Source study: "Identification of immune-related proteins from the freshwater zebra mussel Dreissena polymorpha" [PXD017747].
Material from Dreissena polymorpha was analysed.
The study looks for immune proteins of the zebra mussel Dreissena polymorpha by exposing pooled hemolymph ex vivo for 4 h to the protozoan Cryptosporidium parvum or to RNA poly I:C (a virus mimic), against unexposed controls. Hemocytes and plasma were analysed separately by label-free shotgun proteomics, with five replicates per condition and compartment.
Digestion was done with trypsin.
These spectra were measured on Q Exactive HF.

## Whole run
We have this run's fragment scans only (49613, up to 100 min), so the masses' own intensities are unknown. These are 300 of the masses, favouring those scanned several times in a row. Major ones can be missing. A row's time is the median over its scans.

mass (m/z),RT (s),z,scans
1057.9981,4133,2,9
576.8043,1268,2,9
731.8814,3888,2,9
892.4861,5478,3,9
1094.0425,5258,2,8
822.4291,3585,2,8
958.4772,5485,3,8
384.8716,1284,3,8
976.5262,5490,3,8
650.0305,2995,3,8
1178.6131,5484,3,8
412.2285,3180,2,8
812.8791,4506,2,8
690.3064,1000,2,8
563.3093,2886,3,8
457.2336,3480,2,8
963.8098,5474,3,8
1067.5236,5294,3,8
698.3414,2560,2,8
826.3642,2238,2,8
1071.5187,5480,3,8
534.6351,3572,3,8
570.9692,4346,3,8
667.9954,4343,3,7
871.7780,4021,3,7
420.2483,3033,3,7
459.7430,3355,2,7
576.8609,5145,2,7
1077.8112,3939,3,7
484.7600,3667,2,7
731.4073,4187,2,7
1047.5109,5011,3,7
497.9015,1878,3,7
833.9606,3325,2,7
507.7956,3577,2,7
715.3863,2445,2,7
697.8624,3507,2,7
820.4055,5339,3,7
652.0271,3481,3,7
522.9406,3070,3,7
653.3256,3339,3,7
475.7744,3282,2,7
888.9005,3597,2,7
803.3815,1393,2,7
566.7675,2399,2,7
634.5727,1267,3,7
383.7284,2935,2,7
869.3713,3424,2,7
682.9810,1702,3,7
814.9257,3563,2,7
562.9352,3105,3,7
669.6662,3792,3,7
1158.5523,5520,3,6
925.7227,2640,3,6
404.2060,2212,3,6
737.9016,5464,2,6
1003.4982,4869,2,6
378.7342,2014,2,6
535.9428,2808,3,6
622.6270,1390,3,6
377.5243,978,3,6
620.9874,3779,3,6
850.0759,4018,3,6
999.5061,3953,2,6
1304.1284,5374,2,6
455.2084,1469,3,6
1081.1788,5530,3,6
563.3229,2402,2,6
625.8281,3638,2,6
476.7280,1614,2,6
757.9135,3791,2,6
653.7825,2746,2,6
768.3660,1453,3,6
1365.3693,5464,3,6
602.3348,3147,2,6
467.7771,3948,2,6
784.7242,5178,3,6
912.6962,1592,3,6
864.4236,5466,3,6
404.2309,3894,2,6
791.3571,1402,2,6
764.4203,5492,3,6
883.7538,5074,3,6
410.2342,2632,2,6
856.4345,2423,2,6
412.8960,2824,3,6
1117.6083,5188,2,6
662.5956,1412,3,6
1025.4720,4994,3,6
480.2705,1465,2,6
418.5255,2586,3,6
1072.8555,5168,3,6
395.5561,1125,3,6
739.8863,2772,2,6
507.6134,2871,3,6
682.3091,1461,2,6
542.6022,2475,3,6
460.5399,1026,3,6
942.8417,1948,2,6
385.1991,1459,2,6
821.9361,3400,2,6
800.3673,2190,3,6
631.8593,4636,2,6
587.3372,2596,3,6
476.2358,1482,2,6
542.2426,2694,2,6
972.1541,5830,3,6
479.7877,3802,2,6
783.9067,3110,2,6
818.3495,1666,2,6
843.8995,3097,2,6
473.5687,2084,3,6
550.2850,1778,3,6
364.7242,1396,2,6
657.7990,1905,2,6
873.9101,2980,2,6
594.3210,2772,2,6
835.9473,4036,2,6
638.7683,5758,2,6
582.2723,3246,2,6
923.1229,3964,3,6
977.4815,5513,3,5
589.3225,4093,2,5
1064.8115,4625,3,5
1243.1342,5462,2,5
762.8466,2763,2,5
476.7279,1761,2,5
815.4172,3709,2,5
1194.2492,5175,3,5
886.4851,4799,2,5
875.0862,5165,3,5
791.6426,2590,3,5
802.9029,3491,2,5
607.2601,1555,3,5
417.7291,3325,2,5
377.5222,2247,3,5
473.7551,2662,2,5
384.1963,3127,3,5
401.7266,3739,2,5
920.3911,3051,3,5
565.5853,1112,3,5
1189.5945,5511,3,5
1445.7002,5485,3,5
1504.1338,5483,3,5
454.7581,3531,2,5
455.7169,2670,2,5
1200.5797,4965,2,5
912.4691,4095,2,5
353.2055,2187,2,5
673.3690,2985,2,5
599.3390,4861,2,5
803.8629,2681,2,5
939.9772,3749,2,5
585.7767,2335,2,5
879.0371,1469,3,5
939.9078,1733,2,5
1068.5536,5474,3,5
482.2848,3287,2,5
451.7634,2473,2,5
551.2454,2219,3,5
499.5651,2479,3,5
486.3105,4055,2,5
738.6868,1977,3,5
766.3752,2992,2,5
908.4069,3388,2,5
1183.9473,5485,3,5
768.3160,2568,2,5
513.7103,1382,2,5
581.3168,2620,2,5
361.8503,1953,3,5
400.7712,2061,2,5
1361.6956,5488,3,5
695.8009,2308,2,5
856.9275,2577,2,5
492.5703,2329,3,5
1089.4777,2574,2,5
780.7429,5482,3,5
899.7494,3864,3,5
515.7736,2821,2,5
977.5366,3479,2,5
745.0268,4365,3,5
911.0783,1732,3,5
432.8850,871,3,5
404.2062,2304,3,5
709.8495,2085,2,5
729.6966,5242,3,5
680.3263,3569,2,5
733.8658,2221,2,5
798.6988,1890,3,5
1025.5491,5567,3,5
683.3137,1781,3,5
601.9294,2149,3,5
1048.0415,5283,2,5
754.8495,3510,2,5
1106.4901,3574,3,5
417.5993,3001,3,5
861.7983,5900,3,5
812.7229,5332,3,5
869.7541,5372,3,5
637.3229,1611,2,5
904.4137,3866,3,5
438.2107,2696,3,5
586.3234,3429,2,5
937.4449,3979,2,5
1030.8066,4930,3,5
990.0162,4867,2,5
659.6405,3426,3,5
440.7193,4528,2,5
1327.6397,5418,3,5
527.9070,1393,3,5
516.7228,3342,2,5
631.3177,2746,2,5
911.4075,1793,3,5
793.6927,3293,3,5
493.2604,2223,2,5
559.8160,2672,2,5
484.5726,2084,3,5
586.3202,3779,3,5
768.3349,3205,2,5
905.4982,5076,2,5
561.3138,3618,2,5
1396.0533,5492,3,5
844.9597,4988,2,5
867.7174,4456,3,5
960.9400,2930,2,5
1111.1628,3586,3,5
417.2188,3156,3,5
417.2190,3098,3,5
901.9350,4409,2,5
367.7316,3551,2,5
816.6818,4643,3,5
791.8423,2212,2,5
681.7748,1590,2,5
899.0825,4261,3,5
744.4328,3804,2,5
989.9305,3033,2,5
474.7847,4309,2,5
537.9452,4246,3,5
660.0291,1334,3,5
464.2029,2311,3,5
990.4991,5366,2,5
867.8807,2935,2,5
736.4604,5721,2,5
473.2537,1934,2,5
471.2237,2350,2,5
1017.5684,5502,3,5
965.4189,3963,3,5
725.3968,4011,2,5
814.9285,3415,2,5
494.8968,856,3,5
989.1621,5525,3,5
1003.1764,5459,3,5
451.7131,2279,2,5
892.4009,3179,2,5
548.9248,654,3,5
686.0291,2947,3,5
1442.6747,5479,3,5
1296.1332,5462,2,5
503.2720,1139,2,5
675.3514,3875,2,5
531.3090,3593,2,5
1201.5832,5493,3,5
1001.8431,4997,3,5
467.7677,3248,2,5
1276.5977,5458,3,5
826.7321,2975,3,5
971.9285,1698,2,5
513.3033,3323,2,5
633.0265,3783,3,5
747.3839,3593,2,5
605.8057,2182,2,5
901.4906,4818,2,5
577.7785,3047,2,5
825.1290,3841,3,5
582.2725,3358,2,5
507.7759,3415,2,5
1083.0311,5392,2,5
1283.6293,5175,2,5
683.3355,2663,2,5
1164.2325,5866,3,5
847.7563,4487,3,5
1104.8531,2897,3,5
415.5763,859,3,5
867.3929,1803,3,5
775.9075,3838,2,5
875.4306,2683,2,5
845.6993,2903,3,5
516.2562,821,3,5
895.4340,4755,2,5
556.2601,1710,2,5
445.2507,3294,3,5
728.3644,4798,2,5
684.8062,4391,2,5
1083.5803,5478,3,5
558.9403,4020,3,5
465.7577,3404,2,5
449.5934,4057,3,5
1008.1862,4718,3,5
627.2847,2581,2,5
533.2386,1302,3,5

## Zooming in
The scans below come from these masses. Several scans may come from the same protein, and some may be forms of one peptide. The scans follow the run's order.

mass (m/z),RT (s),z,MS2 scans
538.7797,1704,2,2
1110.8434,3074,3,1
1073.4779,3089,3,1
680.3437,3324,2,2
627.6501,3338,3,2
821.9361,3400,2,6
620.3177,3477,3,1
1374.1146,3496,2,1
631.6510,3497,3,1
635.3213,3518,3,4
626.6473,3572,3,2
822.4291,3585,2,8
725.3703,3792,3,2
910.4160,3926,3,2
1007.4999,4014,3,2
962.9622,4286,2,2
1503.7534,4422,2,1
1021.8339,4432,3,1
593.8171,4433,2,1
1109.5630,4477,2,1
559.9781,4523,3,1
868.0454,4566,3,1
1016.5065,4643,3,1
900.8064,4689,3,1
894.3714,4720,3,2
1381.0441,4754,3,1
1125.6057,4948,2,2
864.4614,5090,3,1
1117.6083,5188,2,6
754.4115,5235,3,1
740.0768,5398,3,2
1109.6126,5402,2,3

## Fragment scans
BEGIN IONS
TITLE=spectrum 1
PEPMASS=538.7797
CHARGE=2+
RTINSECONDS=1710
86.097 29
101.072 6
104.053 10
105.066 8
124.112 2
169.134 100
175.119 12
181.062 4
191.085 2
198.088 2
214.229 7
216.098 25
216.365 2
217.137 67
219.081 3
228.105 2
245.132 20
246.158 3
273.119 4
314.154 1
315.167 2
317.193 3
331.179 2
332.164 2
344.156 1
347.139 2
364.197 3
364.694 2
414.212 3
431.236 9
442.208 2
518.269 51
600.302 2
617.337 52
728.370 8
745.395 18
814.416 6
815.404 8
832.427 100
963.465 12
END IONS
Explained peaks:
ion	m/z
y1 +R	175.12
y2 +A	246.16
y3 +A	317.19
y4 +N	431.24
y5 +S	518.27
y6 +V	617.34
y7 +Q	745.40
y8 +S	832.43
y9 +M	963.47
b2 +LM	245.13
b3 +S	332.16
y4-NH3	414.21
y7-NH3	728.37
y7-H2O++	364.20
y8-H2O	814.42
y8-NH3	815.40
b3-H2O	314.15
b4-H2O	442.21
a2	217.14
MS-CO internal	191.09
SQ-H2O internal	198.09
SQ internal	216.10
MS internal	219.08
SNA internal	273.12
SQV internal	315.17
SNAA internal	344.16
MSQ internal	347.14
immonium L/I	86.10
immonium Q	101.07
immonium M	104.05
Match: LMSQVSNAAR [confident, 99%]
From: Alpha-2-macroglobulin (DPMN_107739, A0A9D4K7I7)

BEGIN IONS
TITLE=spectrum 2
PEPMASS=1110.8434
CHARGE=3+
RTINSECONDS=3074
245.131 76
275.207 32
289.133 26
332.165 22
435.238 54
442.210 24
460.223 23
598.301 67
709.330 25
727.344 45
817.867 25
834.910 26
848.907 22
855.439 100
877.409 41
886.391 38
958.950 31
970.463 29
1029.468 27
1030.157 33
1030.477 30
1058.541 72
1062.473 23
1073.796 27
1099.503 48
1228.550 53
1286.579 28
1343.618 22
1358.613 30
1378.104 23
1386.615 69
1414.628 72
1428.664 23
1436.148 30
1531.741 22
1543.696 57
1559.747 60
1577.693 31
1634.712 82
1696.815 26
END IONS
Explained peaks:
ion	m/z
y2 +KK	275.21
y3 +C[Carbamidomethyl]	435.24
y4 +Y	598.30
y5 +E	727.34
y6 +K	855.44
y7 +D	970.46
y8 +E	1099.50
y9 +E	1228.55
y10 +W	1414.63
y11 +Y	1577.69
y12 +G	1634.71
y12++	817.87
y13++ +H	886.39
y22++	1386.62
y23++ +V	1436.15
y25++ +SQ	1543.70
y25+++	1029.47
b2 +LM	245.13
b3 +S	332.17
b4 +Q	460.22
b10	1058.54
b14	1559.75
b15 +H	1696.82
b15++	848.91
b16++ +G	877.41
b17++ +Y	958.95
y5-H2O	709.33
y22-NH3++	1378.10
b4-H2O	442.21
a14	1531.74
C[Carbamidomethyl]K internal	289.13
Match: LMSQVSNAARPWSMHGYWEEDKEYC[Carbamidomethyl]KK [confident, 99%]
From: Alpha-2-macroglobulin (DPMN_107739, A0A9D4K7I7)

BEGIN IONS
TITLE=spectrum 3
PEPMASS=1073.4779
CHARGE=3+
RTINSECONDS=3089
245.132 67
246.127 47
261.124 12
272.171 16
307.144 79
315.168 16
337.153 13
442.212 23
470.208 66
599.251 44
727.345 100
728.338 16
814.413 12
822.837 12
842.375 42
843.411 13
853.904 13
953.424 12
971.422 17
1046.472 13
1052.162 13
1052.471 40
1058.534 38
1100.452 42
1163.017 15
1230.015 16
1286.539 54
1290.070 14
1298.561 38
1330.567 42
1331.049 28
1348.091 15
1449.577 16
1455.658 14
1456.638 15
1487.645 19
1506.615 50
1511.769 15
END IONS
Against scan 2, this peptide measures about 112.10 Da lighter. Shared peaks include scan 2's b2 and b10. Moved by the same mass, divided by the ion's charge: scan 2's y22++ to 1330.57 (y21++ here), y25++ to 1487.65 (y24++ here).
Explained peaks:
ion	m/z
y2 +C[Carbamidomethyl]K	307.14
y3 +Y	470.21
y4 +E	599.25
y5 +K	727.35
y6 +D	842.38
y7 +E	971.42
y8 +E	1100.45
y9 +W	1286.54
y10 +Y	1449.58
y11 +G	1506.62
y19++	1230.02
y21++ +SN	1330.57
y24++ +SQV	1487.65
b2 +LM	245.13
b10	1058.53
b24++	1456.64
y21-CH4SO++	1298.56
y24-CH4SO++	1455.66
b4-H2O	442.21
SQV internal	315.17
Match: LMSQVSNAARPWSM[Oxidation]HGYWEEDKEYC[Carbamidomethyl]K [confident, 99%]
From: Alpha-2-macroglobulin (DPMN_107739, A0A9D4K7I7)

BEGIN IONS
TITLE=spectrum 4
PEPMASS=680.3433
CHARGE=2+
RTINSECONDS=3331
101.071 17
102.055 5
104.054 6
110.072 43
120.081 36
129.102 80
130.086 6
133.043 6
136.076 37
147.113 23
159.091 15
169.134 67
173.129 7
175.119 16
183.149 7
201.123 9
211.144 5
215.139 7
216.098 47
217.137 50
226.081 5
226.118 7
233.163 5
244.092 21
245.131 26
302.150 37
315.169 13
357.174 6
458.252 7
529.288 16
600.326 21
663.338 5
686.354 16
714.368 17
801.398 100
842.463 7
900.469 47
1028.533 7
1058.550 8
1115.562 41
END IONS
Compared with scan 1, the neutral mass is about 283.13 Da heavier. Recurring here: that scan's b2. Shifted by that mass: scan 1's y1 to 458.25 (y3 here), y2 to 529.29 (y4 here), y3 to 600.33 (y5 here), y4 to 714.37 (y6 here), y5 to 801.40 (y7 here).
Explained peaks:
ion	m/z
y2 +PW	302.15
y3 +R	458.25
y4 +A	529.29
y5 +A	600.33
y6 +N	714.37
y7 +S	801.40
y8 +V	900.47
y9 +Q	1028.53
y10 +S	1115.56
b2 +LM	245.13
b10	1058.55
a2	217.14
SQ internal	216.10
SQV internal	315.17
immonium Q	101.07
immonium M	104.05
immonium W	159.09
Match: LMSQVSNAARPW [confident, 99%]
From: Alpha-2-macroglobulin (DPMN_107739, A0A9D4K7I7)

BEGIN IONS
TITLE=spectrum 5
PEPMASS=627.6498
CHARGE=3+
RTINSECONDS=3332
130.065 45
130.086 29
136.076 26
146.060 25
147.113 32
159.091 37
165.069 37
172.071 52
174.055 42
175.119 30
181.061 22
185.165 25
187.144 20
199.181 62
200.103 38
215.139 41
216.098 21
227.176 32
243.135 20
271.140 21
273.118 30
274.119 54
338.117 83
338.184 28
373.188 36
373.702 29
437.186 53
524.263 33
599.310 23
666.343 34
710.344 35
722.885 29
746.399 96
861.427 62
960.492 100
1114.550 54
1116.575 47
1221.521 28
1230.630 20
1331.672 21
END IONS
Explained peaks:
ion	m/z
y1 +K	147.11
y6	746.40
y6++	373.70
y7 +D	861.43
y8 +V	960.49
y10 +GV	1116.58
y11 +N	1230.63
y12 +T	1331.67
y12++	666.34
y13++ +L	722.89
b2 +M[Oxidation]W[Trp->Kynurenin]	338.12
b3 +V	437.19
y1-NH3	130.09
b2-CH4SO	274.12
b3-CH4SO	373.19
NG internal	172.07
LT-CO internal	187.14
LT internal	215.14
TN internal	216.10
NGV internal	271.14
TNG internal	273.12
immonium W	159.09
Match: M[Oxidation]W[Trp->Kynurenin]VLTNGVVDSRPC[Carbamidomethyl]VK [fairly confident, 90%]
From: Alpha-2-macroglobulin (DPMN_107739, A0A9D4K7I7)

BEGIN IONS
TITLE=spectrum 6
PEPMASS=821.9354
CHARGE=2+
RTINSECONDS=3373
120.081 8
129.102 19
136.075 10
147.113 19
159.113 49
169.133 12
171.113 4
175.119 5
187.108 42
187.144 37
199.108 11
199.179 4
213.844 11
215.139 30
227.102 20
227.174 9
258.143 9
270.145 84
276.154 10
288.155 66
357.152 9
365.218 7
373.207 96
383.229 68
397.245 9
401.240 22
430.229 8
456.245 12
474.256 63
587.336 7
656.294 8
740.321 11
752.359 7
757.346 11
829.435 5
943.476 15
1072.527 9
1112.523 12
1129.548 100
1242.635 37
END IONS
Explained peaks:
ion	m/z
y1 +K	147.11
y2 +E	276.15
y3 +P	373.21
y4 +T	474.26
y5 +I	587.34
y7 +NQ	829.44
y8 +N	943.48
y9 +E	1072.53
y10 +G	1129.55
y11 +L	1242.64
b2 +SV	187.11
b3 +T	288.16
b4 +L	401.24
y1-H2O	129.10
y2-H2O	258.14
y4-H2O	456.25
y10-NH3	1112.52
b3-H2O	270.15
b4-H2O	383.23
a2	159.11
LG internal	171.11
TL-CO internal	187.14
TP internal	199.11
LL-CO internal	199.18
TL internal	215.14
PE internal	227.10
LL internal	227.17
NNQ internal	357.15
Match: SVTLLGENNQITPEK [confident, 99%]
From: Alpha-2-macroglobulin (DPMN_107739, A0A9D4K7I7)

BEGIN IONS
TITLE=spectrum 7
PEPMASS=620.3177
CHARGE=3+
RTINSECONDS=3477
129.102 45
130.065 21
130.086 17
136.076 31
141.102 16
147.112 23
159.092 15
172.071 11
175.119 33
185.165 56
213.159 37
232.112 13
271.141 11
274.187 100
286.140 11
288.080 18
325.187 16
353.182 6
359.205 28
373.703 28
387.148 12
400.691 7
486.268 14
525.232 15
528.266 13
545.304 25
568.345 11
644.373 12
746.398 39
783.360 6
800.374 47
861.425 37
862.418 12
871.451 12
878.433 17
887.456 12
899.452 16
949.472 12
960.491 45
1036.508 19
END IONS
Explained peaks:
ion	m/z
y1 +K	147.11
y6	746.40
y6++	373.70
y7 +D	861.43
y8 +V	960.49
b7	800.37
b8 +V	899.45
y1-H2O	129.10
y1-NH3	130.09
b4-H2O	528.27
b7-NH3	783.36
a8	871.45
NGV internal	271.14
immonium W	159.09
Match: M[Oxidation]WVLT[Dehydrated]NGVVDSRPC[Carbamidomethyl]VK [doubtful, 30%]
From: Alpha-2-macroglobulin (DPMN_107739, A0A9D4K7I7), if the peptide is right

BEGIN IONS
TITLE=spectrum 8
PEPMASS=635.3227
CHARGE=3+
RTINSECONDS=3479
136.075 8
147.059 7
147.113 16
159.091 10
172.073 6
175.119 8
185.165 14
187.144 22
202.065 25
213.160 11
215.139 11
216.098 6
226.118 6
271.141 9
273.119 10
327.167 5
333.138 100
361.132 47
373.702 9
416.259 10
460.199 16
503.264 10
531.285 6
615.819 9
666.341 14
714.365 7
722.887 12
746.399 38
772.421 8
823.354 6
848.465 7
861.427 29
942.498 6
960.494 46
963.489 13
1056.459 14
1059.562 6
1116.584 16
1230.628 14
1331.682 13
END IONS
Relative to scan 5, this peptide measures about 23.02 Da heavier. Shared peaks include that scan's y6++, y7, y8, y10, y11, y12, y12++ and y13++. Shifted by that mass: scan 5's b2 to 361.13, b3 to 460.20.
Explained peaks:
ion	m/z
y1 +K	147.11
y4 +PC[Carbamidomethyl]V	503.26
y6 +SR	746.40
y6++	373.70
y7 +D	861.43
y8 +V	960.49
y9 +V	1059.56
y10 +G	1116.58
y11 +N	1230.63
y11++	615.82
y12 +T	1331.68
y12++	666.34
y13++ +L	722.89
y14++ +V	772.42
b2 +[Carbamyl]-MW	361.13
b3 +V	460.20
y13-NH3++	714.37
a1	147.06
a2	333.14
NG internal	172.07
VL-CO internal	185.17
LT-CO internal	187.14
VL internal	213.16
LT internal	215.14
TN internal	216.10
NGV internal	271.14
TNG internal	273.12
immonium W	159.09
Match: [Carbamyl]-MWVLTNGVVDSRPC[Carbamidomethyl]VK [leaning, 80%]
From: Alpha-2-macroglobulin (DPMN_107739, A0A9D4K7I7), if the peptide is right

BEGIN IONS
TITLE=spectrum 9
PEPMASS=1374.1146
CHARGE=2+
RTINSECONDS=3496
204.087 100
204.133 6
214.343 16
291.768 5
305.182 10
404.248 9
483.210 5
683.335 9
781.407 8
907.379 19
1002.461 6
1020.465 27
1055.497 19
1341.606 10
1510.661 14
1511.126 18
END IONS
Explained peaks:
ion	m/z
y2 +GK	204.13
y3 +T	305.18
y4 +V	404.25
y7 +VYD	781.41
Match: KFFNEAEESKDDDM[Oxidation]YVVYDVTGK at M+2 [tentative, 40%] or KFFN[Deamidated]EAEESKDDDM[Oxidation]YVVYDVTGK at M+1 [doubtful, 20%]
From: Alpha-2-macroglobulin (DPMN_107739, A0A9D4K7I7), if the peptide is right

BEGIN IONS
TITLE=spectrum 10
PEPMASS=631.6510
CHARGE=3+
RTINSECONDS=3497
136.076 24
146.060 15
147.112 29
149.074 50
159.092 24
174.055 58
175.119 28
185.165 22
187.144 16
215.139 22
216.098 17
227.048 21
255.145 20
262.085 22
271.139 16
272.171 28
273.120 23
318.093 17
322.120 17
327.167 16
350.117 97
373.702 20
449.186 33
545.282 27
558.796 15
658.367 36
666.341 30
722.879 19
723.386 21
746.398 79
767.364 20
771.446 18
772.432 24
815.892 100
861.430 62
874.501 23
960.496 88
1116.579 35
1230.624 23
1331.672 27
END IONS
Relative to scan 5, this peptide measures about 12.00 Da heavier. The peaks in common include that scan's y6++, y7, y8, y10, y11, y12, y12++ and y13++. Shifted by that mass: scan 5's b2 to 350.12, b3 to 449.19.
Explained peaks:
ion	m/z
y1 +K	147.11
y6	746.40
y6++	373.70
y7 +D	861.43
y8 +V	960.50
y10 +GV	1116.58
y10++	558.80
y11 +N	1230.62
y12 +T	1331.67
y12++	666.34
y13++ +L	722.88
b2 +M[Oxidation]W[Oxidation]	350.12
b3 +V	449.19
a2	322.12
LT-CO internal	187.14
LT internal	215.14
TN internal	216.10
NGV internal	271.14
TNG internal	273.12
immonium W	159.09
y13++ iso1	723.39
Match: M[Oxidation]W[Oxidation]VLTNGVVDSRPC[Carbamidomethyl]VK [fairly confident, 90%]
From: Alpha-2-macroglobulin (DPMN_107739, A0A9D4K7I7)

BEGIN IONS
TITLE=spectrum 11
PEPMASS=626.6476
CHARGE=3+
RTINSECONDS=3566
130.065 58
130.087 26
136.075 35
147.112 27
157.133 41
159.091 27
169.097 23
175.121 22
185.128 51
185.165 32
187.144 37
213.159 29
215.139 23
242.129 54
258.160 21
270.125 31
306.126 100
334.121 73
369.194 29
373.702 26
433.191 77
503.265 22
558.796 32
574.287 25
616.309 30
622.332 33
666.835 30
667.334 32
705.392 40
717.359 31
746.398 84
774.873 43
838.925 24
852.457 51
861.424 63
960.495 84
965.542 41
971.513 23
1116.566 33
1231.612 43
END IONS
Against scan 10, the neutral mass is about 15.01 Da lighter. Shared peaks include that scan's y1, y6, y6++, y7, y8 and y10++.
Explained peaks:
ion	m/z
y1 +K	147.11
y4 +PC[Carbamidomethyl]V	503.27
y6 +SR	746.40
y6++	373.70
y7 +D	861.42
y8 +V	960.50
y10++ +GV	558.80
y11 +N[Deamidated]	1231.61
y11++	616.31
y12++ +T	666.84
b2 +M[Oxidation]W	334.12
b3 +V	433.19
y1-NH3	130.09
b2-CH4SO	270.13
b3-CH4SO	369.19
a2	306.13
VL-CO internal	185.17
LT-CO internal	187.14
VL internal	213.16
LT internal	215.14
immonium W	159.09
y12++ iso1	667.33
Match: M[Oxidation]WVLTN[Deamidated]GVVDSRPC[Carbamidomethyl]VK [fairly confident, 85%] or MW[Oxidation]VLTN[Deamidated]GVVDSRPC[Carbamidomethyl]VK [doubtful, 10%]
From: Alpha-2-macroglobulin (DPMN_107739, A0A9D4K7I7)

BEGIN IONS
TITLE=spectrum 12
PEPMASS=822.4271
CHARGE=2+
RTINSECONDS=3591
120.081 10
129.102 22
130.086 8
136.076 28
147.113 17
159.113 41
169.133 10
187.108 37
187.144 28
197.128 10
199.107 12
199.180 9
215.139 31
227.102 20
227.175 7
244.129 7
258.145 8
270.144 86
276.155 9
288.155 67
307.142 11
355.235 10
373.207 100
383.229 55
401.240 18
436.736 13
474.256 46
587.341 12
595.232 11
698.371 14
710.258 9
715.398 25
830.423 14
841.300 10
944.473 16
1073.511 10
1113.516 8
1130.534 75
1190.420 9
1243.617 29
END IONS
Relative to scan 6, this peptide measures about 0.98 Da heavier. Recurring here: that scan's b2, b3, b4, y1, y2, y3, y4 and y5. Shifted by that mass: scan 6's y7 to 830.42, y8 to 944.47, y9 to 1073.51, y10 to 1130.53, y11 to 1243.62.
Explained peaks:
ion	m/z
y1 +K	147.11
y2 +E	276.16
y3 +P	373.21
y4 +T	474.26
y5 +I	587.34
y6 +Q	715.40
y7 +N[Deamidated]	830.42
y8 +N	944.47
y9 +E	1073.51
y10 +G	1130.53
y11 +L	1243.62
b2 +SV	187.11
b3 +T	288.16
b4 +L	401.24
y1-H2O	129.10
y1-NH3	130.09
y2-H2O	258.15
y6-NH3	698.37
y10-NH3	1113.52
b3-H2O	270.14
b4-H2O	383.23
a2	159.11
TL-CO internal	187.14
TL-H2O internal	197.13
TP internal	199.11
LL-CO internal	199.18
TL internal	215.14
PE internal	227.10
LL internal	227.18
Match: SVTLLGENN[Deamidated]QITPEK [confident, 98%]
From: Alpha-2-macroglobulin (DPMN_107739, A0A9D4K7I7)

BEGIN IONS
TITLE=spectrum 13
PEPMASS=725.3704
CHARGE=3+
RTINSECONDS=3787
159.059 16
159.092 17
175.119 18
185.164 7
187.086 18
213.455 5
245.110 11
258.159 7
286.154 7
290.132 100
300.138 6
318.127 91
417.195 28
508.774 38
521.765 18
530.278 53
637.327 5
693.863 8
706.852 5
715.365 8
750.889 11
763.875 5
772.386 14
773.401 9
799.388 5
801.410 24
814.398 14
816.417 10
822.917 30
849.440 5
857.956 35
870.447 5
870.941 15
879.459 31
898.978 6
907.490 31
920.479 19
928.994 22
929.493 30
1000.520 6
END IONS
Explained peaks: -
Match: no reliable match

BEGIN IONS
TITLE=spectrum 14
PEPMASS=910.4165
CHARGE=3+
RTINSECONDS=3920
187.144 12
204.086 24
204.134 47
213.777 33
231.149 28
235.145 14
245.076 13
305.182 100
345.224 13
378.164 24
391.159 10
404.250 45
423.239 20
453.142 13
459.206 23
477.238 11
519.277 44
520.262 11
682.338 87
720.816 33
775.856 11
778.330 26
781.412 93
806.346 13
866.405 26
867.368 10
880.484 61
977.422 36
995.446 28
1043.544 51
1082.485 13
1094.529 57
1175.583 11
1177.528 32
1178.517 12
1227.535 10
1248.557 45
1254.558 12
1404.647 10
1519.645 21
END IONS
Explained peaks:
ion	m/z
y2 +GK	204.13
y3 +T	305.18
y4 +V	404.25
y5 +D	519.28
y6 +Y	682.34
y7 +V	781.41
y8 +V	880.48
y9 +Y	1043.54
y12 +DDM	1404.65
y13 +D	1519.65
y21++	1227.54
b3 +KFF	423.24
b7	866.41
b8 +E	995.45
b9 +S	1082.49
b12++ +KDD	720.82
b13++ +D	778.33
b21-H2O++	1254.56
VYD internal	378.16
FNE internal	391.16
Match: KFFNEAEESKDDDMYVVYDVTGK [confident, 99%]
From: Alpha-2-macroglobulin (DPMN_107739, A0A9D4K7I7)

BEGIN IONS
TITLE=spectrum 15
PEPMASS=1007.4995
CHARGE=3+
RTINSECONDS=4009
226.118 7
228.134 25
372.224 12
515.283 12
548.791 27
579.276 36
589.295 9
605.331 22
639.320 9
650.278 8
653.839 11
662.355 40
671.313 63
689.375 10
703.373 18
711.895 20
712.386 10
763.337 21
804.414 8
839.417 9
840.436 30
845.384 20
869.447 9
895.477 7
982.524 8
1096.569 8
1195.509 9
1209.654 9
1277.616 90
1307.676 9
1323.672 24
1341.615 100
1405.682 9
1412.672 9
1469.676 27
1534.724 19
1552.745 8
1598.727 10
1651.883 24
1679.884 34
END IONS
Explained peaks:
ion	m/z
y5	579.28
y7 +FI	839.42
y12	1341.62
y12++	671.31
y13 +A	1412.67
y14 +G	1469.68
y15 +E	1598.73
b8	869.45
b9 +L	982.52
b10 +N	1096.57
b10++	548.79
b11 +L	1209.65
b11++	605.33
b12++ +N	662.36
b13++ +V	711.90
b16 +EGA	1679.88
b16++	840.44
y5-CH4SO	515.28
y12-CH4SO	1277.62
y14-CH4SO	1405.68
y15-CH4SO	1534.72
b12-NH3++	653.84
b13-NH3++	703.37
a16	1651.88
GAP internal	226.12
LN internal	228.13
Match: KEARPGTELNLNVEGAPGSTC[Carbamidomethyl]FIGM[Oxidation]LDK [fairly confident, 90%]
From: Alpha-2-macroglobulin (DPMN_107739, A0A9D4K7I7)

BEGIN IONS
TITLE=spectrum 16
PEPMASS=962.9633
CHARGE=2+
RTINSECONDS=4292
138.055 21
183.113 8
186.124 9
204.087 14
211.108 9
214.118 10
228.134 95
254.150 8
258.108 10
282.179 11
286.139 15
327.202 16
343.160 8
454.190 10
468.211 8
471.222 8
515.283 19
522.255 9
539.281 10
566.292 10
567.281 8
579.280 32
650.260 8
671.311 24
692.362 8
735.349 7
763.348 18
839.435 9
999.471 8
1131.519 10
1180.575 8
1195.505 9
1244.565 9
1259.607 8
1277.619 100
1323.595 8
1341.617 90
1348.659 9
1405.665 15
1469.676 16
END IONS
Against scan 15, this peptide measures about 1095.56 Da lighter. The peaks in common include scan 15's y5, y7, y12, y12++ and y14.
Explained peaks:
ion	m/z
y4	522.26
y5 +G	579.28
y6 +I	692.36
y7 +F	839.44
y8 +C[Carbamidomethyl]	999.47
y11 +GST	1244.57
y12 +P	1341.62
y12++	671.31
y14 +GA	1469.68
y14++	735.35
b2 +LN	228.13
b3 +V	327.20
y5-CH4SO	515.28
y12-CH4SO	1277.62
y12-H2O	1323.60
y13-CH4SO	1348.66
b2-NH3	211.11
b6-H2O	566.29
b6-NH3	567.28
NV-CO internal	186.12
NV internal	214.12
EGA internal	258.11
VEG internal	286.14
NVE internal	343.16
PGSTC[Carbamidomethyl]F internal	650.26
Match: LNVEGAPGSTC[Carbamidomethyl]FIGM[Oxidation]LDK [confident, 99%]
From: Alpha-2-macroglobulin (DPMN_107739, A0A9D4K7I7)

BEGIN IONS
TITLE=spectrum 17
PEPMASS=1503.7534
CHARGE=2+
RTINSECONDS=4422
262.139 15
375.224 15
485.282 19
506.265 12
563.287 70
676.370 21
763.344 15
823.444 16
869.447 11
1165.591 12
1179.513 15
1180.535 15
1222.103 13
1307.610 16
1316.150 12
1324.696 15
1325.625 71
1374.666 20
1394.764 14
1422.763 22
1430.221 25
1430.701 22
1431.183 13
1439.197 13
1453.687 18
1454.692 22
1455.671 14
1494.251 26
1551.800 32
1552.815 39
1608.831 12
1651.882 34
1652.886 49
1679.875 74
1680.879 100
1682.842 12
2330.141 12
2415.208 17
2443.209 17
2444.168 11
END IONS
Explained peaks:
ion	m/z
y2 +DK	262.14
y3 +L	375.22
y4 +M	506.27
y5 +G	563.29
y6 +I	676.37
y7 +F	823.44
y12	1325.63
y14 +GA	1453.69
b4	485.28
b8	869.45
b13	1422.76
b14 +E	1551.80
b15 +G	1608.83
b16 +A	1679.88
y12-H2O	1307.61
a16	1651.88
precursor-NH3++	1494.25
y14 iso1	1454.69
b14 iso1	1552.82
a16 iso1	1652.89
b16 iso1	1680.88
Match: KEARPGTELNLNVEGAPGSTC[Carbamidomethyl]FIGMLDK at M+2 [fairly confident, 85%]
From: Alpha-2-macroglobulin (DPMN_107739, A0A9D4K7I7)

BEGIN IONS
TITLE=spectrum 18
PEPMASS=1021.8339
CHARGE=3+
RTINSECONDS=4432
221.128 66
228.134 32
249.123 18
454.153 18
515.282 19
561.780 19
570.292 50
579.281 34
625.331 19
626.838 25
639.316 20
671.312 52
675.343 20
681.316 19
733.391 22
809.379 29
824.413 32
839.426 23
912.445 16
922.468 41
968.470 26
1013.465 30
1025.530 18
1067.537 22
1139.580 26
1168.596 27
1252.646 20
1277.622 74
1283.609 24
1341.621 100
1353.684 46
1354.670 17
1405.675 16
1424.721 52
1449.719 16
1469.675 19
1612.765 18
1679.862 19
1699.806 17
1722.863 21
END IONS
Explained peaks:
ion	m/z
y5	579.28
y7 +FI	839.43
y12	1341.62
y12++	671.31
y14 +GA	1469.68
b5	625.33
b8 +GTE	912.45
b9 +L	1025.53
b10 +N	1139.58
b10++	570.29
b11 +L	1252.65
b11++	626.84
b13++ +NV	733.39
b16 +EGA	1722.86
y5-CH4SO	515.28
y6-NH3	675.34
y12-CH4SO	1277.62
y12-CH4SO++	639.32
y14-CH4SO	1405.68
y20-H2O++	1067.54
b10-NH3++	561.78
LN internal	228.13
Match: K[Carbamyl]EARPGTELNLNVEGAPGSTC[Carbamidomethyl]FIGM[Oxidation]LDK [doubtful, 35%]
From: Alpha-2-macroglobulin (DPMN_107739, A0A9D4K7I7), if the peptide is right

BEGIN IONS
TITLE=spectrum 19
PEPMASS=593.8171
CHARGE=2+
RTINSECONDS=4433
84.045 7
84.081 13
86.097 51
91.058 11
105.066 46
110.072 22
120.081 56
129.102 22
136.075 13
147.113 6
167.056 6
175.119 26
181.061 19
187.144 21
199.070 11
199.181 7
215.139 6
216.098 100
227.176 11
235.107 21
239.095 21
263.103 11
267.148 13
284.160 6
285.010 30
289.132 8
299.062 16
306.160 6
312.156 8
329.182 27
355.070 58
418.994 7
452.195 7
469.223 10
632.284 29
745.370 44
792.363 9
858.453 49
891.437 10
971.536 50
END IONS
Explained peaks:
ion	m/z
y1 +R	175.12
y2 +M	306.16
y3 +Y	469.22
y4 +Y	632.28
y5 +L	745.37
y6 +L	858.45
y7 +L	971.54
b2 +SQ	216.10
b3 +L	329.18
y2-NH3	289.13
y3-NH3	452.20
b2-NH3	199.07
b3-NH3	312.16
LL-CO internal	199.18
LL internal	227.18
immonium Q-NH3	84.05
immonium L/I	86.10
immonium Y	136.08
Match: SQLLLYYMR [confident, 99%]
From: Alpha-2-macroglobulin (DPMN_107739, A0A9D4K7I7)

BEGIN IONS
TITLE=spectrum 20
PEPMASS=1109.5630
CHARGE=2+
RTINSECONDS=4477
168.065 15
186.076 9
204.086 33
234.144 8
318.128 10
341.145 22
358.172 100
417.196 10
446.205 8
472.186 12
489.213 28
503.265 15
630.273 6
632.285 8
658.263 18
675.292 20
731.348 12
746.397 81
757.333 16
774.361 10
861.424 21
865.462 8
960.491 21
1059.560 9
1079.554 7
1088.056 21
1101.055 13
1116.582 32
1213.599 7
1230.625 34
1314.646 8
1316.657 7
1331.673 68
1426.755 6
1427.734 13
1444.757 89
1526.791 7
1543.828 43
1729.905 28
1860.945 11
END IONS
Relative to scan 10, this peptide measures about 325.18 Da heavier. The peaks in common include that scan's y6, y7, y8, y10, y11 and y12. Moved by the same mass: scan 10's b2 to 675.29 (b5 here), b3 to 774.36 (b6 here).
Explained peaks:
ion	m/z
y4	503.27
y6 +SR	746.40
y7 +D	861.42
y8 +V	960.49
y9 +V	1059.56
y10 +G	1116.58
y11 +N	1230.63
y12 +T	1331.67
y13 +L	1444.76
y14 +V	1543.83
y15 +W	1729.91
y15++	865.46
y16 +M	1860.95
b3 +DAK[Carbamyl]	358.17
b4 +M	489.21
b5 +W	675.29
b6 +V	774.36
y11-NH3	1213.60
y12-NH3	1314.65
y13-H2O	1426.76
y13-NH3	1427.73
y14-NH3	1526.79
b3-NH3	341.15
b4-NH3	472.19
b5-NH3	658.26
b6-NH3	757.33
precursor-NH3++	1101.06
MW internal	318.13
MWV internal	417.20
Match: DAK[Carbamyl]MWVLTNGVVDSRPC[Carbamidomethyl]VK [fairly confident, 85%] or [Carbamyl]-DAKMWVLTNGVVDSRPC[Carbamidomethyl]VK [doubtful, 5%]
From: Alpha-2-macroglobulin (DPMN_107739, A0A9D4K7I7)

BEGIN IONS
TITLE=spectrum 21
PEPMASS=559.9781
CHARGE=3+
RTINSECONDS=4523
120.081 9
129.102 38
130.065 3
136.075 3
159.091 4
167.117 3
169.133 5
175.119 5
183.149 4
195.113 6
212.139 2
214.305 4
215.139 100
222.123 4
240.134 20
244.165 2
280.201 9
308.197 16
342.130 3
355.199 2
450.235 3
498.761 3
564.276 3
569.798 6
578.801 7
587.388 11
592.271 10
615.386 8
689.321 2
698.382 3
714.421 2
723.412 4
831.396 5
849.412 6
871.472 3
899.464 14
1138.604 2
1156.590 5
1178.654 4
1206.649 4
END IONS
Explained peaks:
ion	m/z
y2 +PV	215.14
b3 +EKP	355.20
b7	849.41
b10 +PPL	1156.59
b10++	578.80
b2-H2O	240.13
b7-H2O	831.40
b10-H2O	1138.60
b10-H2O++	569.80
PP-CO internal	167.12
PP internal	195.11
PPL internal	308.20
PDE internal	342.13
PDELH internal	592.27
PPLPPL internal	615.39
PDELHP internal	689.32
Match: EKPDELHPPLPPLPV [leaning, 80%]
From: Alpha-2-macroglobulin (DPMN_107739, A0A9D4K7I7), if the peptide is right

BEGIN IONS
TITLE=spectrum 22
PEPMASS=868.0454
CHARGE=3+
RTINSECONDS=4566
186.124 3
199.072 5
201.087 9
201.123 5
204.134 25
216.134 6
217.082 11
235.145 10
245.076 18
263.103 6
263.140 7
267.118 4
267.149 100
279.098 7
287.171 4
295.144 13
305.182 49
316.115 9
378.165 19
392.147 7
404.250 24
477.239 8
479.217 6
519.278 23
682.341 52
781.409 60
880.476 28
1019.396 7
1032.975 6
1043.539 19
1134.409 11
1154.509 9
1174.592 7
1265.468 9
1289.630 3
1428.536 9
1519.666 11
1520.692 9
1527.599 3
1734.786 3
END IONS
Relative to scan 14, the neutral mass is about 127.11 Da lighter. Shared peaks include scan 14's y3, y4, y5, y6, y7, y8, y9 and y13.
Explained peaks:
ion	m/z
y2 +GK	204.13
y3 +T	305.18
y4 +V	404.25
y5 +D	519.28
y6 +Y	682.34
y7 +V	781.41
y8 +V	880.48
y9 +Y	1043.54
y10 +M	1174.59
y13 +DDD	1519.67
y15 +SK	1734.79
b2 +FF	295.14
b12	1428.54
y2-H2O	186.12
y3-H2O	287.17
a2	267.15
ES-H2O internal	199.07
EA internal	201.09
VT internal	201.12
SK internal	216.13
ES internal	217.08
YV-CO internal	235.15
N[Deamidated]E internal	245.08
FN[Deamidated] internal	263.10
YV internal	263.14
YD internal	279.10
N[Deamidated]EA internal	316.12
VYD internal	378.17
FN[Deamidated]E internal	392.15
YDVT internal	479.22
Match: FFN[Deamidated]EAEESKDDDMYVVYDVTGK [fairly confident, 90%]
From: Alpha-2-macroglobulin (DPMN_107739, A0A9D4K7I7)

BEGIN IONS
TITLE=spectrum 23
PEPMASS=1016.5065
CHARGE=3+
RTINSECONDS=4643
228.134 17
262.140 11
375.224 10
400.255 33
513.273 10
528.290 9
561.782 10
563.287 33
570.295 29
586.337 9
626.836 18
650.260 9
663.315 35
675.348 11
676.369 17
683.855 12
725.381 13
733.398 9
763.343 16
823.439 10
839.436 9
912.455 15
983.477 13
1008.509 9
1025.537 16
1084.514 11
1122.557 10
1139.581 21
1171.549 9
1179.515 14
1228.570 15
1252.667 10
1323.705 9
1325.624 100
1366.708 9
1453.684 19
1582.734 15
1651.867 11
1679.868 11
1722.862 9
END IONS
Explained peaks:
ion	m/z
y2 +DK	262.14
y3 +L	375.22
y5 +GM	563.29
y6 +I	676.37
y7 +F	823.44
y8 +C[Carbamidomethyl]	983.48
y9 +T	1084.51
y10 +S	1171.55
y11 +G	1228.57
y12 +P	1325.62
y12++	663.32
y14 +GA	1453.68
y15 +E	1582.73
b4	528.29
b8	912.46
b9 +L	1025.54
b9++	513.27
b10 +N	1139.58
b10++	570.30
b11 +L	1252.67
b11++	626.84
b12 +N	1366.71
b12++	683.86
b13++ +V	733.40
b9-NH3	1008.51
b10-NH3	1122.56
b10-NH3++	561.78
b12-NH3++	675.35
LN internal	228.13
PGSTC[Carbamidomethyl]F internal	650.26
Match: [Carbamyl]-KEARPGTELNLNVEGAPGSTC[Carbamidomethyl]FIGMLDK [leaning, 70%] or K[Carbamyl]EARPGTELNLNVEGAPGSTC[Carbamidomethyl]FIGMLDK [doubtful, 20%]
From: Alpha-2-macroglobulin (DPMN_107739, A0A9D4K7I7)

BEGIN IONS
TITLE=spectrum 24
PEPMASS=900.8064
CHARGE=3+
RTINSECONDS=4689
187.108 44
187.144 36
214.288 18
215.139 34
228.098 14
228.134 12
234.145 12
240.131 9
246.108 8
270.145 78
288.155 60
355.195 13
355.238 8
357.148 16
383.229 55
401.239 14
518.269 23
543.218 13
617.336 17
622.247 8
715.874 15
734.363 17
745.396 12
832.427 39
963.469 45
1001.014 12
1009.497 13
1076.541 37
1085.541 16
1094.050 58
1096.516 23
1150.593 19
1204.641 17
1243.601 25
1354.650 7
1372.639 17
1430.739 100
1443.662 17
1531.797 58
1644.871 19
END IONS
Against scan 6, the neutral mass is about 1057.54 Da heavier. Recurring here: scan 6's b2, b3 and b4. Shifted by that mass: scan 6's y1 to 1204.64 (y11 here), y3 to 1430.74 (y13 here), y4 to 1531.80 (y14 here), y5 to 1644.87 (y15 here).
Explained peaks:
ion	m/z
y5	518.27
y6 +V	617.34
y7 +Q	745.40
y8 +S	832.43
y9 +M	963.47
y11 +KL	1204.64
y13 +PE	1430.74
y13++	715.87
y14 +T	1531.80
y15 +I	1644.87
y18++ +NNQ	1001.01
y20++ +GE	1094.05
y21++ +L	1150.59
b2 +SV	187.11
b3 +T	288.16
b4 +L	401.24
y20-NH3++	1085.54
b3-H2O	270.15
b4-H2O	383.23
TL-CO internal	187.14
TL internal	215.14
QV internal	228.13
PEK internal	355.20
Match: SVTLLGENNQITPEKLMSQVSNAAR [confident, 99%]
From: Alpha-2-macroglobulin (DPMN_107739, A0A9D4K7I7)

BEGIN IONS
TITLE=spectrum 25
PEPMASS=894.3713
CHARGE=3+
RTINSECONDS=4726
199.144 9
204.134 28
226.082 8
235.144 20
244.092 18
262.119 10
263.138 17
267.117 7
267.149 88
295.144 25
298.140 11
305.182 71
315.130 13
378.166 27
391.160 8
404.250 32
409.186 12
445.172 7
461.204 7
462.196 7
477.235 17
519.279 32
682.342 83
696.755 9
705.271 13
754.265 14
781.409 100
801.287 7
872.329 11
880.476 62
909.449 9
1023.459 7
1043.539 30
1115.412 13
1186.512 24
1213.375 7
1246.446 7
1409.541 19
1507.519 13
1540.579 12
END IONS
Compared with scan 14, the neutral mass is about 48.14 Da lighter. The peaks in common include that scan's y2, y3, y4, y5, y6, y7, y8 and y9. Moved by the same mass, divided by the ion's charge: that scan's b12++ to 696.76 (b11++ here), b13++ to 754.27 (b12++ here).
Explained peaks:
ion	m/z
y2 +GK	204.13
y3 +T	305.18
y4 +V	404.25
y5 +D	519.28
y6 +Y	682.34
y7 +V	781.41
y8 +V	880.48
y9 +Y	1043.54
b2 +FF	295.14
b3 +N	409.19
b11++	696.76
b12 +D	1507.52
b12++	754.27
y18-H3PO4++	1023.46
b12-H3PO4	1409.54
b12-H3PO4++	705.27
b13-H3PO4	1540.58
a2	267.15
VV internal	199.14
NE-H2O internal	226.08
YV-CO internal	235.14
NE internal	244.09
FN internal	262.12
YV internal	263.14
NEA internal	315.13
VYD internal	378.17
FNE internal	391.16
FNEA internal	462.20
VVYD internal	477.24
Match: FFNEAEES[Phospho]KDDDMYVVYDVTGK [fairly confident, 90%]
From: Alpha-2-macroglobulin (DPMN_107739, A0A9D4K7I7)

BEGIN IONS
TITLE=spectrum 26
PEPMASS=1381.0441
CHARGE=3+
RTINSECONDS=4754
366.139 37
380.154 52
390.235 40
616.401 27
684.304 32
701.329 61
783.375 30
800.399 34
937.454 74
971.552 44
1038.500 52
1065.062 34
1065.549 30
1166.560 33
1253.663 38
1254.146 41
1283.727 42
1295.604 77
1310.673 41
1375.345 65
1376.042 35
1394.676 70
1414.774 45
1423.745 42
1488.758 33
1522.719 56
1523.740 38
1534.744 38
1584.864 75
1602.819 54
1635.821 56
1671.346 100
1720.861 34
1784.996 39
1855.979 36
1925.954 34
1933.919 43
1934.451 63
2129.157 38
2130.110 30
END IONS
Explained peaks:
ion	m/z
y3 +DKK	390.24
y5 +IL	616.40
y8 +PEE	971.55
y11 +GVR	1283.73
y12 +M	1414.77
y14 +GL	1584.86
y16 +SL	1785.00
y20	2129.16
y20++	1065.06
y23++ +TFE	1253.66
y26++ +VQI	1423.75
y29++ +TQE	1602.82
y30++ +H	1671.35
y31++ +V	1720.86
b7	701.33
b8 +V	800.40
b9 +H	937.45
b10 +T	1038.50
b11 +Q	1166.56
b12 +E	1295.60
b13 +V	1394.68
b14 +Q	1522.72
b15 +I	1635.82
b36++	1933.92
b7-NH3	684.30
b8-NH3	783.38
precursor-NH3+++	1375.35
Match: VMAGDNLVHTQEVQITFEGSEASLGLMGVRPEEILDKK [fairly confident, 90%]
From: Alpha-2-macroglobulin (DPMN_107739, A0A9D4K7I7)

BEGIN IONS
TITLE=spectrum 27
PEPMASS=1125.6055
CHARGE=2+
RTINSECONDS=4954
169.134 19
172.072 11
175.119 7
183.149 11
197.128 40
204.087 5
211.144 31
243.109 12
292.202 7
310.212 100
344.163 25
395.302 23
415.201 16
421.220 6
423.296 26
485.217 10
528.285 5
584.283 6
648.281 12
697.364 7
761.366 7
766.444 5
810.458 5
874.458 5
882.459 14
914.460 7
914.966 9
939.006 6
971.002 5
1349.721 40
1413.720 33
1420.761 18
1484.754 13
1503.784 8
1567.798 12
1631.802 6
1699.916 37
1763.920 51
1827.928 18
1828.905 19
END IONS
Explained peaks:
ion	m/z
y1 +R	175.12
y3 +YM[Oxidation]	485.22
y4 +Y	648.28
y5 +L	761.37
y6 +L	874.46
y11	1413.72
y12 +A	1484.75
y13 +M[Oxidation]	1631.80
y15 +PV	1827.93
y15++	914.46
y16++ +L	971.00
b2 +IP	211.14
b3 +V	310.21
b4 +L	423.30
y3-CH4SO	421.22
y4-CH4SO	584.28
y5-CH4SO	697.36
y11-CH4SO	1349.72
y12-CH4SO	1420.76
y13-CH4SO	1567.80
y15-CH4SO	1763.92
y15-CH4SO++	882.46
y16-CH4SO++	939.01
b3-H2O	292.20
a2	183.15
a4	395.30
PV-CO internal	169.13
PV internal	197.13
PVM[Oxidation] internal	344.16
PVM[Oxidation]A internal	415.20
y15++ iso1	914.97
Match: IPVLPVM[Oxidation]APNSQLLLYYM[Oxidation]R [confident, 99%]
From: Alpha-2-macroglobulin (DPMN_107739, A0A9D4K7I7)

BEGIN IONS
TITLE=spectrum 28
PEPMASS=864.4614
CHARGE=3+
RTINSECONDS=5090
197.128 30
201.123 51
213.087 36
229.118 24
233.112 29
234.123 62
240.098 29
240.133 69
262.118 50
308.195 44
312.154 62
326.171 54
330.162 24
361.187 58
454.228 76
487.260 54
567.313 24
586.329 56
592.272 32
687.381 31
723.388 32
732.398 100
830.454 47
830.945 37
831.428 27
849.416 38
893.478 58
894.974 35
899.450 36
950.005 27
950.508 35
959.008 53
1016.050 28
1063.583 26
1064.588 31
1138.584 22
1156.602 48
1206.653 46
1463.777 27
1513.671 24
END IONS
Explained peaks:
ion	m/z
y2 +VD	233.11
b7	849.42
b10 +PPL	1156.60
b13 +PPL	1463.78
b13++	732.40
b15++ +PV	830.45
b16++ +E	894.97
b17++ +Q	959.01
b2-H2O	240.13
b10-H2O	1138.58
b13-H2O++	723.39
b17-H2O++	950.01
b17-NH3++	950.51
PPL internal	308.20
VET-H2O internal	312.15
PVE internal	326.17
VET internal	330.16
PVEQ internal	454.23
PVEQI internal	567.31
PDELH internal	592.27
Match: EKPDELHPPLPPLPVEQIVETVD [fairly confident, 90%]
From: Alpha-2-macroglobulin (DPMN_107739, A0A9D4K7I7)

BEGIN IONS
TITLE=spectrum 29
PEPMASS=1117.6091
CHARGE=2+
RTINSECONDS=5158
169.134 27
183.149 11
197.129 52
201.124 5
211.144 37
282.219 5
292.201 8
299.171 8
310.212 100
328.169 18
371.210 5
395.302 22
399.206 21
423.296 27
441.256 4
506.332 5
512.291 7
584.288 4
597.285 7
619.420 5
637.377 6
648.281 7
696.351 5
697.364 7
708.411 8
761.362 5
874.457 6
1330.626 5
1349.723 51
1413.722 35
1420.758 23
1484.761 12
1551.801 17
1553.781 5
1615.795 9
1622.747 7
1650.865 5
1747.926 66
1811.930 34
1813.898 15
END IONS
Compared with scan 27, the neutral mass is about 15.99 Da lighter. Recurring here: that scan's b2, b3, b4, y4, y5, y6, y11 and y12. Shifted by that mass: scan 27's y13 to 1615.80, y15 to 1811.93.
Explained peaks:
ion	m/z
y4	648.28
y5 +L	761.36
y6 +L	874.46
y11	1413.72
y12 +A	1484.76
y13 +M	1615.80
y15 +PV	1811.93
b2 +IP	211.14
b3 +V	310.21
b4 +L	423.30
b6 +PV	619.42
y5-CH4SO	697.36
y11-CH4SO	1349.72
y12-CH4SO	1420.76
y13-CH4SO	1551.80
y14-CH4SO	1650.87
y15-CH4SO	1747.93
b3-H2O	292.20
a2	183.15
a3	282.22
a4	395.30
PV-CO internal	169.13
PV internal	197.13
PVM internal	328.17
PVMA internal	399.21
LPVM internal	441.26
PVLPV internal	506.33
PVLPVM internal	637.38
Match: IPVLPVMAPNSQLLLYYM[Oxidation]R [confident, 99%]
From: Alpha-2-macroglobulin (DPMN_107739, A0A9D4K7I7)

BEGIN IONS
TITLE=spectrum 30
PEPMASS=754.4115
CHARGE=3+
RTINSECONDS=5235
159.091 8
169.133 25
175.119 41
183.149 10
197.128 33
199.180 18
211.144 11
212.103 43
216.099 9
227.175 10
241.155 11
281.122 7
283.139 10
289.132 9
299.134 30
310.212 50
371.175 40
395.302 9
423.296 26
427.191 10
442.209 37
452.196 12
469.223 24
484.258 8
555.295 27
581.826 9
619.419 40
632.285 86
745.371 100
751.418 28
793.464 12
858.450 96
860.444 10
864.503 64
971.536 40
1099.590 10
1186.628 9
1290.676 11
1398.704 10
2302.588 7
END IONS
Explained peaks: -
Match: no confident match

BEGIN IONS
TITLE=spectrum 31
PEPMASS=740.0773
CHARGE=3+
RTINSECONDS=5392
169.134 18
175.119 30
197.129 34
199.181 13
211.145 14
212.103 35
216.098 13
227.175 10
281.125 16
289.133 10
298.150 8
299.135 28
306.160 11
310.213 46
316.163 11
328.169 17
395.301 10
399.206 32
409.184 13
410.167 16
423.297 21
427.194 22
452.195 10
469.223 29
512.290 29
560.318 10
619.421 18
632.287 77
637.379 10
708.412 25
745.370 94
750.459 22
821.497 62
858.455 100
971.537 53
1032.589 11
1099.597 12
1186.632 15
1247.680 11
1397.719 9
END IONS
Relative to scan 29, this peptide measures about 15.99 Da lighter. Recurring here: scan 29's b2, b3, b4 and b6. Moved by the same mass: scan 29's y4 to 632.29, y5 to 745.37, y6 to 858.46, y11 to 1397.72.
Explained peaks:
ion	m/z
y1 +R	175.12
y2 +M	306.16
y3 +Y	469.22
y4 +Y	632.29
y5 +L	745.37
y6 +L	858.46
y7 +L	971.54
y8 +Q	1099.60
y9 +S	1186.63
y11 +PN	1397.72
b2 +IP	211.15
b3 +V	310.21
b4 +L	423.30
b6 +PV	619.42
b7 +M	750.46
b8 +A	821.50
b10 +PN	1032.59
b12 +SQ	1247.68
y2-NH3	289.13
y3-NH3	452.20
a4	395.30
PV-CO internal	169.13
PV internal	197.13
LL-CO internal	199.18
PN internal	212.10
SQ internal	216.10
LL internal	227.18
PNS-H2O internal	281.13
PNS internal	299.14
PVM internal	328.17
PVMA internal	399.21
PNSQ internal	427.19
PVLPVM internal	637.38
Match: IPVLPVMAPNSQLLLYYMR [confident, 99%]
From: Alpha-2-macroglobulin (DPMN_107739, A0A9D4K7I7)

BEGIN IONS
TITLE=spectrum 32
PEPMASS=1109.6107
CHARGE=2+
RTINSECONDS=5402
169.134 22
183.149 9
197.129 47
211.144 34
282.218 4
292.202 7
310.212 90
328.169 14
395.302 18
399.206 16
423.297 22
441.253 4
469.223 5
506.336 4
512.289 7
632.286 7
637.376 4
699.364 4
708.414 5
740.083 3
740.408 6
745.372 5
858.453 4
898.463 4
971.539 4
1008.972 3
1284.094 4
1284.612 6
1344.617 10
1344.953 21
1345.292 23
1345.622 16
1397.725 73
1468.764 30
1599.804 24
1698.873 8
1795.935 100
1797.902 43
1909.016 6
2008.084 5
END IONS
Same neutral mass as scan 31, at another charge and at about the same time. The peaks in common include scan 31's b3, b4, y3, y4, y5, y6, y7 and y11.
Explained peaks:
ion	m/z
y3 +YMR	469.22
y4 +Y	632.29
y5 +L	745.37
y6 +L	858.45
y7 +L	971.54
y11	1397.73
y11++	699.36
y12 +A	1468.76
y13 +M	1599.80
y14 +V	1698.87
y15 +P	1795.94
y15++	898.46
y16 +L	1909.02
y17 +V	2008.08
b2 +IP	211.14
b3 +V	310.21
b4 +L	423.30
b3-H2O	292.20
a2	183.15
a3	282.22
a4	395.30
PV-CO internal	169.13
PV internal	197.13
PVM internal	328.17
PVMA internal	399.21
LPVM internal	441.25
PVLPV internal	506.34
PVLPVM internal	637.38
Match: IPVLPVMAPNSQLLLYYMR [confident, 99%]
From: Alpha-2-macroglobulin (DPMN_107739, A0A9D4K7I7)

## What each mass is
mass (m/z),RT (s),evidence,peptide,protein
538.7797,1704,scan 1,LMSQVSNAAR,Alpha-2-macroglobulin (A0A9D4K7I7)
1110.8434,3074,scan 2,LMSQVSNAARPWSMHGYWEEDKEYC[Carbamidomethyl]KK,Alpha-2-macroglobulin (A0A9D4K7I7)
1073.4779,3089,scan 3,LMSQVSNAARPWSM[Oxidation]HGYWEEDKEYC[Carbamidomethyl]K,Alpha-2-macroglobulin (A0A9D4K7I7)
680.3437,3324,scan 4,LMSQVSNAARPW,Alpha-2-macroglobulin (A0A9D4K7I7)
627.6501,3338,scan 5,M[Oxidation]W[Trp->Kynurenin]VLTNGVVDSRPC[Carbamidomethyl]VK,Alpha-2-macroglobulin (A0A9D4K7I7)
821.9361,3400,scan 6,SVTLLGENNQITPEK,Alpha-2-macroglobulin (A0A9D4K7I7)
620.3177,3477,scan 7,M[Oxidation]WVLT[Dehydrated]NGVVDSRPC[Carbamidomethyl]VK (only a guess),"Alpha-2-macroglobulin (A0A9D4K7I7), if the peptide is right"
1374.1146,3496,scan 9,KFFNEAEESKDDDM[Oxidation]YVVYDVTGK at M+2 (only a guess),"Alpha-2-macroglobulin (A0A9D4K7I7), if the peptide is right"
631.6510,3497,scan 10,M[Oxidation]W[Oxidation]VLTNGVVDSRPC[Carbamidomethyl]VK,Alpha-2-macroglobulin (A0A9D4K7I7)
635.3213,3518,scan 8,[Carbamyl]-MWVLTNGVVDSRPC[Carbamidomethyl]VK (uncertain),"Alpha-2-macroglobulin (A0A9D4K7I7), if the peptide is right"
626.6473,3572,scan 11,M[Oxidation]WVLTN[Deamidated]GVVDSRPC[Carbamidomethyl]VK (site uncertain),Alpha-2-macroglobulin (A0A9D4K7I7)
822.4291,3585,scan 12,SVTLLGENN[Deamidated]QITPEK,Alpha-2-macroglobulin (A0A9D4K7I7)
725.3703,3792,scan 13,unknown,-
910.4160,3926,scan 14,KFFNEAEESKDDDMYVVYDVTGK,Alpha-2-macroglobulin (A0A9D4K7I7)
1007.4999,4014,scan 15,KEARPGTELNLNVEGAPGSTC[Carbamidomethyl]FIGM[Oxidation]LDK,Alpha-2-macroglobulin (A0A9D4K7I7)
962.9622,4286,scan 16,LNVEGAPGSTC[Carbamidomethyl]FIGM[Oxidation]LDK,Alpha-2-macroglobulin (A0A9D4K7I7)
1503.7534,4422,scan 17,KEARPGTELNLNVEGAPGSTC[Carbamidomethyl]FIGMLDK at M+2,Alpha-2-macroglobulin (A0A9D4K7I7)
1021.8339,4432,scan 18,K[Carbamyl]EARPGTELNLNVEGAPGSTC[Carbamidomethyl]FIGM[Oxidation]LDK (only a guess),"Alpha-2-macroglobulin (A0A9D4K7I7), if the peptide is right"
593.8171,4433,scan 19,SQLLLYYMR,Alpha-2-macroglobulin (A0A9D4K7I7)
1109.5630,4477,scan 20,DAK[Carbamyl]MWVLTNGVVDSRPC[Carbamidomethyl]VK (site uncertain),Alpha-2-macroglobulin (A0A9D4K7I7)
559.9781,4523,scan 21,EKPDELHPPLPPLPV (uncertain),"Alpha-2-macroglobulin (A0A9D4K7I7), if the peptide is right"
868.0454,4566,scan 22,FFN[Deamidated]EAEESKDDDMYVVYDVTGK,Alpha-2-macroglobulin (A0A9D4K7I7)
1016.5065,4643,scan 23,[Carbamyl]-KEARPGTELNLNVEGAPGSTC[Carbamidomethyl]FIGMLDK (site uncertain),Alpha-2-macroglobulin (A0A9D4K7I7)
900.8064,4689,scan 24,SVTLLGENNQITPEKLMSQVSNAAR,Alpha-2-macroglobulin (A0A9D4K7I7)
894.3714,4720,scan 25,FFNEAEES[Phospho]KDDDMYVVYDVTGK,Alpha-2-macroglobulin (A0A9D4K7I7)
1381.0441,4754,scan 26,VMAGDNLVHTQEVQITFEGSEASLGLMGVRPEEILDKK,Alpha-2-macroglobulin (A0A9D4K7I7)
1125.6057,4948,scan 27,IPVLPVM[Oxidation]APNSQLLLYYM[Oxidation]R,Alpha-2-macroglobulin (A0A9D4K7I7)
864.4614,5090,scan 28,EKPDELHPPLPPLPVEQIVETVD,Alpha-2-macroglobulin (A0A9D4K7I7)
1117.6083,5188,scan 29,IPVLPVMAPNSQLLLYYM[Oxidation]R,Alpha-2-macroglobulin (A0A9D4K7I7)
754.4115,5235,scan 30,unknown,-
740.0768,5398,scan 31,IPVLPVMAPNSQLLLYYMR,Alpha-2-macroglobulin (A0A9D4K7I7)
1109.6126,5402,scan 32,IPVLPVMAPNSQLLLYYMR,Alpha-2-macroglobulin (A0A9D4K7I7)

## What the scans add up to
- Scans 1, 2, 3, 4, 5, 6, 10, 11, 12, 14, 15, 16, 17, 19, 20, 22, 23, 24, 25, 26, 27, 28, 29, 31 and 32: 16 peptides of Alpha-2-macroglobulin (DPMN_107739, A0A9D4K7I7). These scans cover residues 529-566, 569-591, 662-680, 709-800 and 808-826 of its 1786 residues. Scans 7, 8, 9, 18 and 21 may belong here too.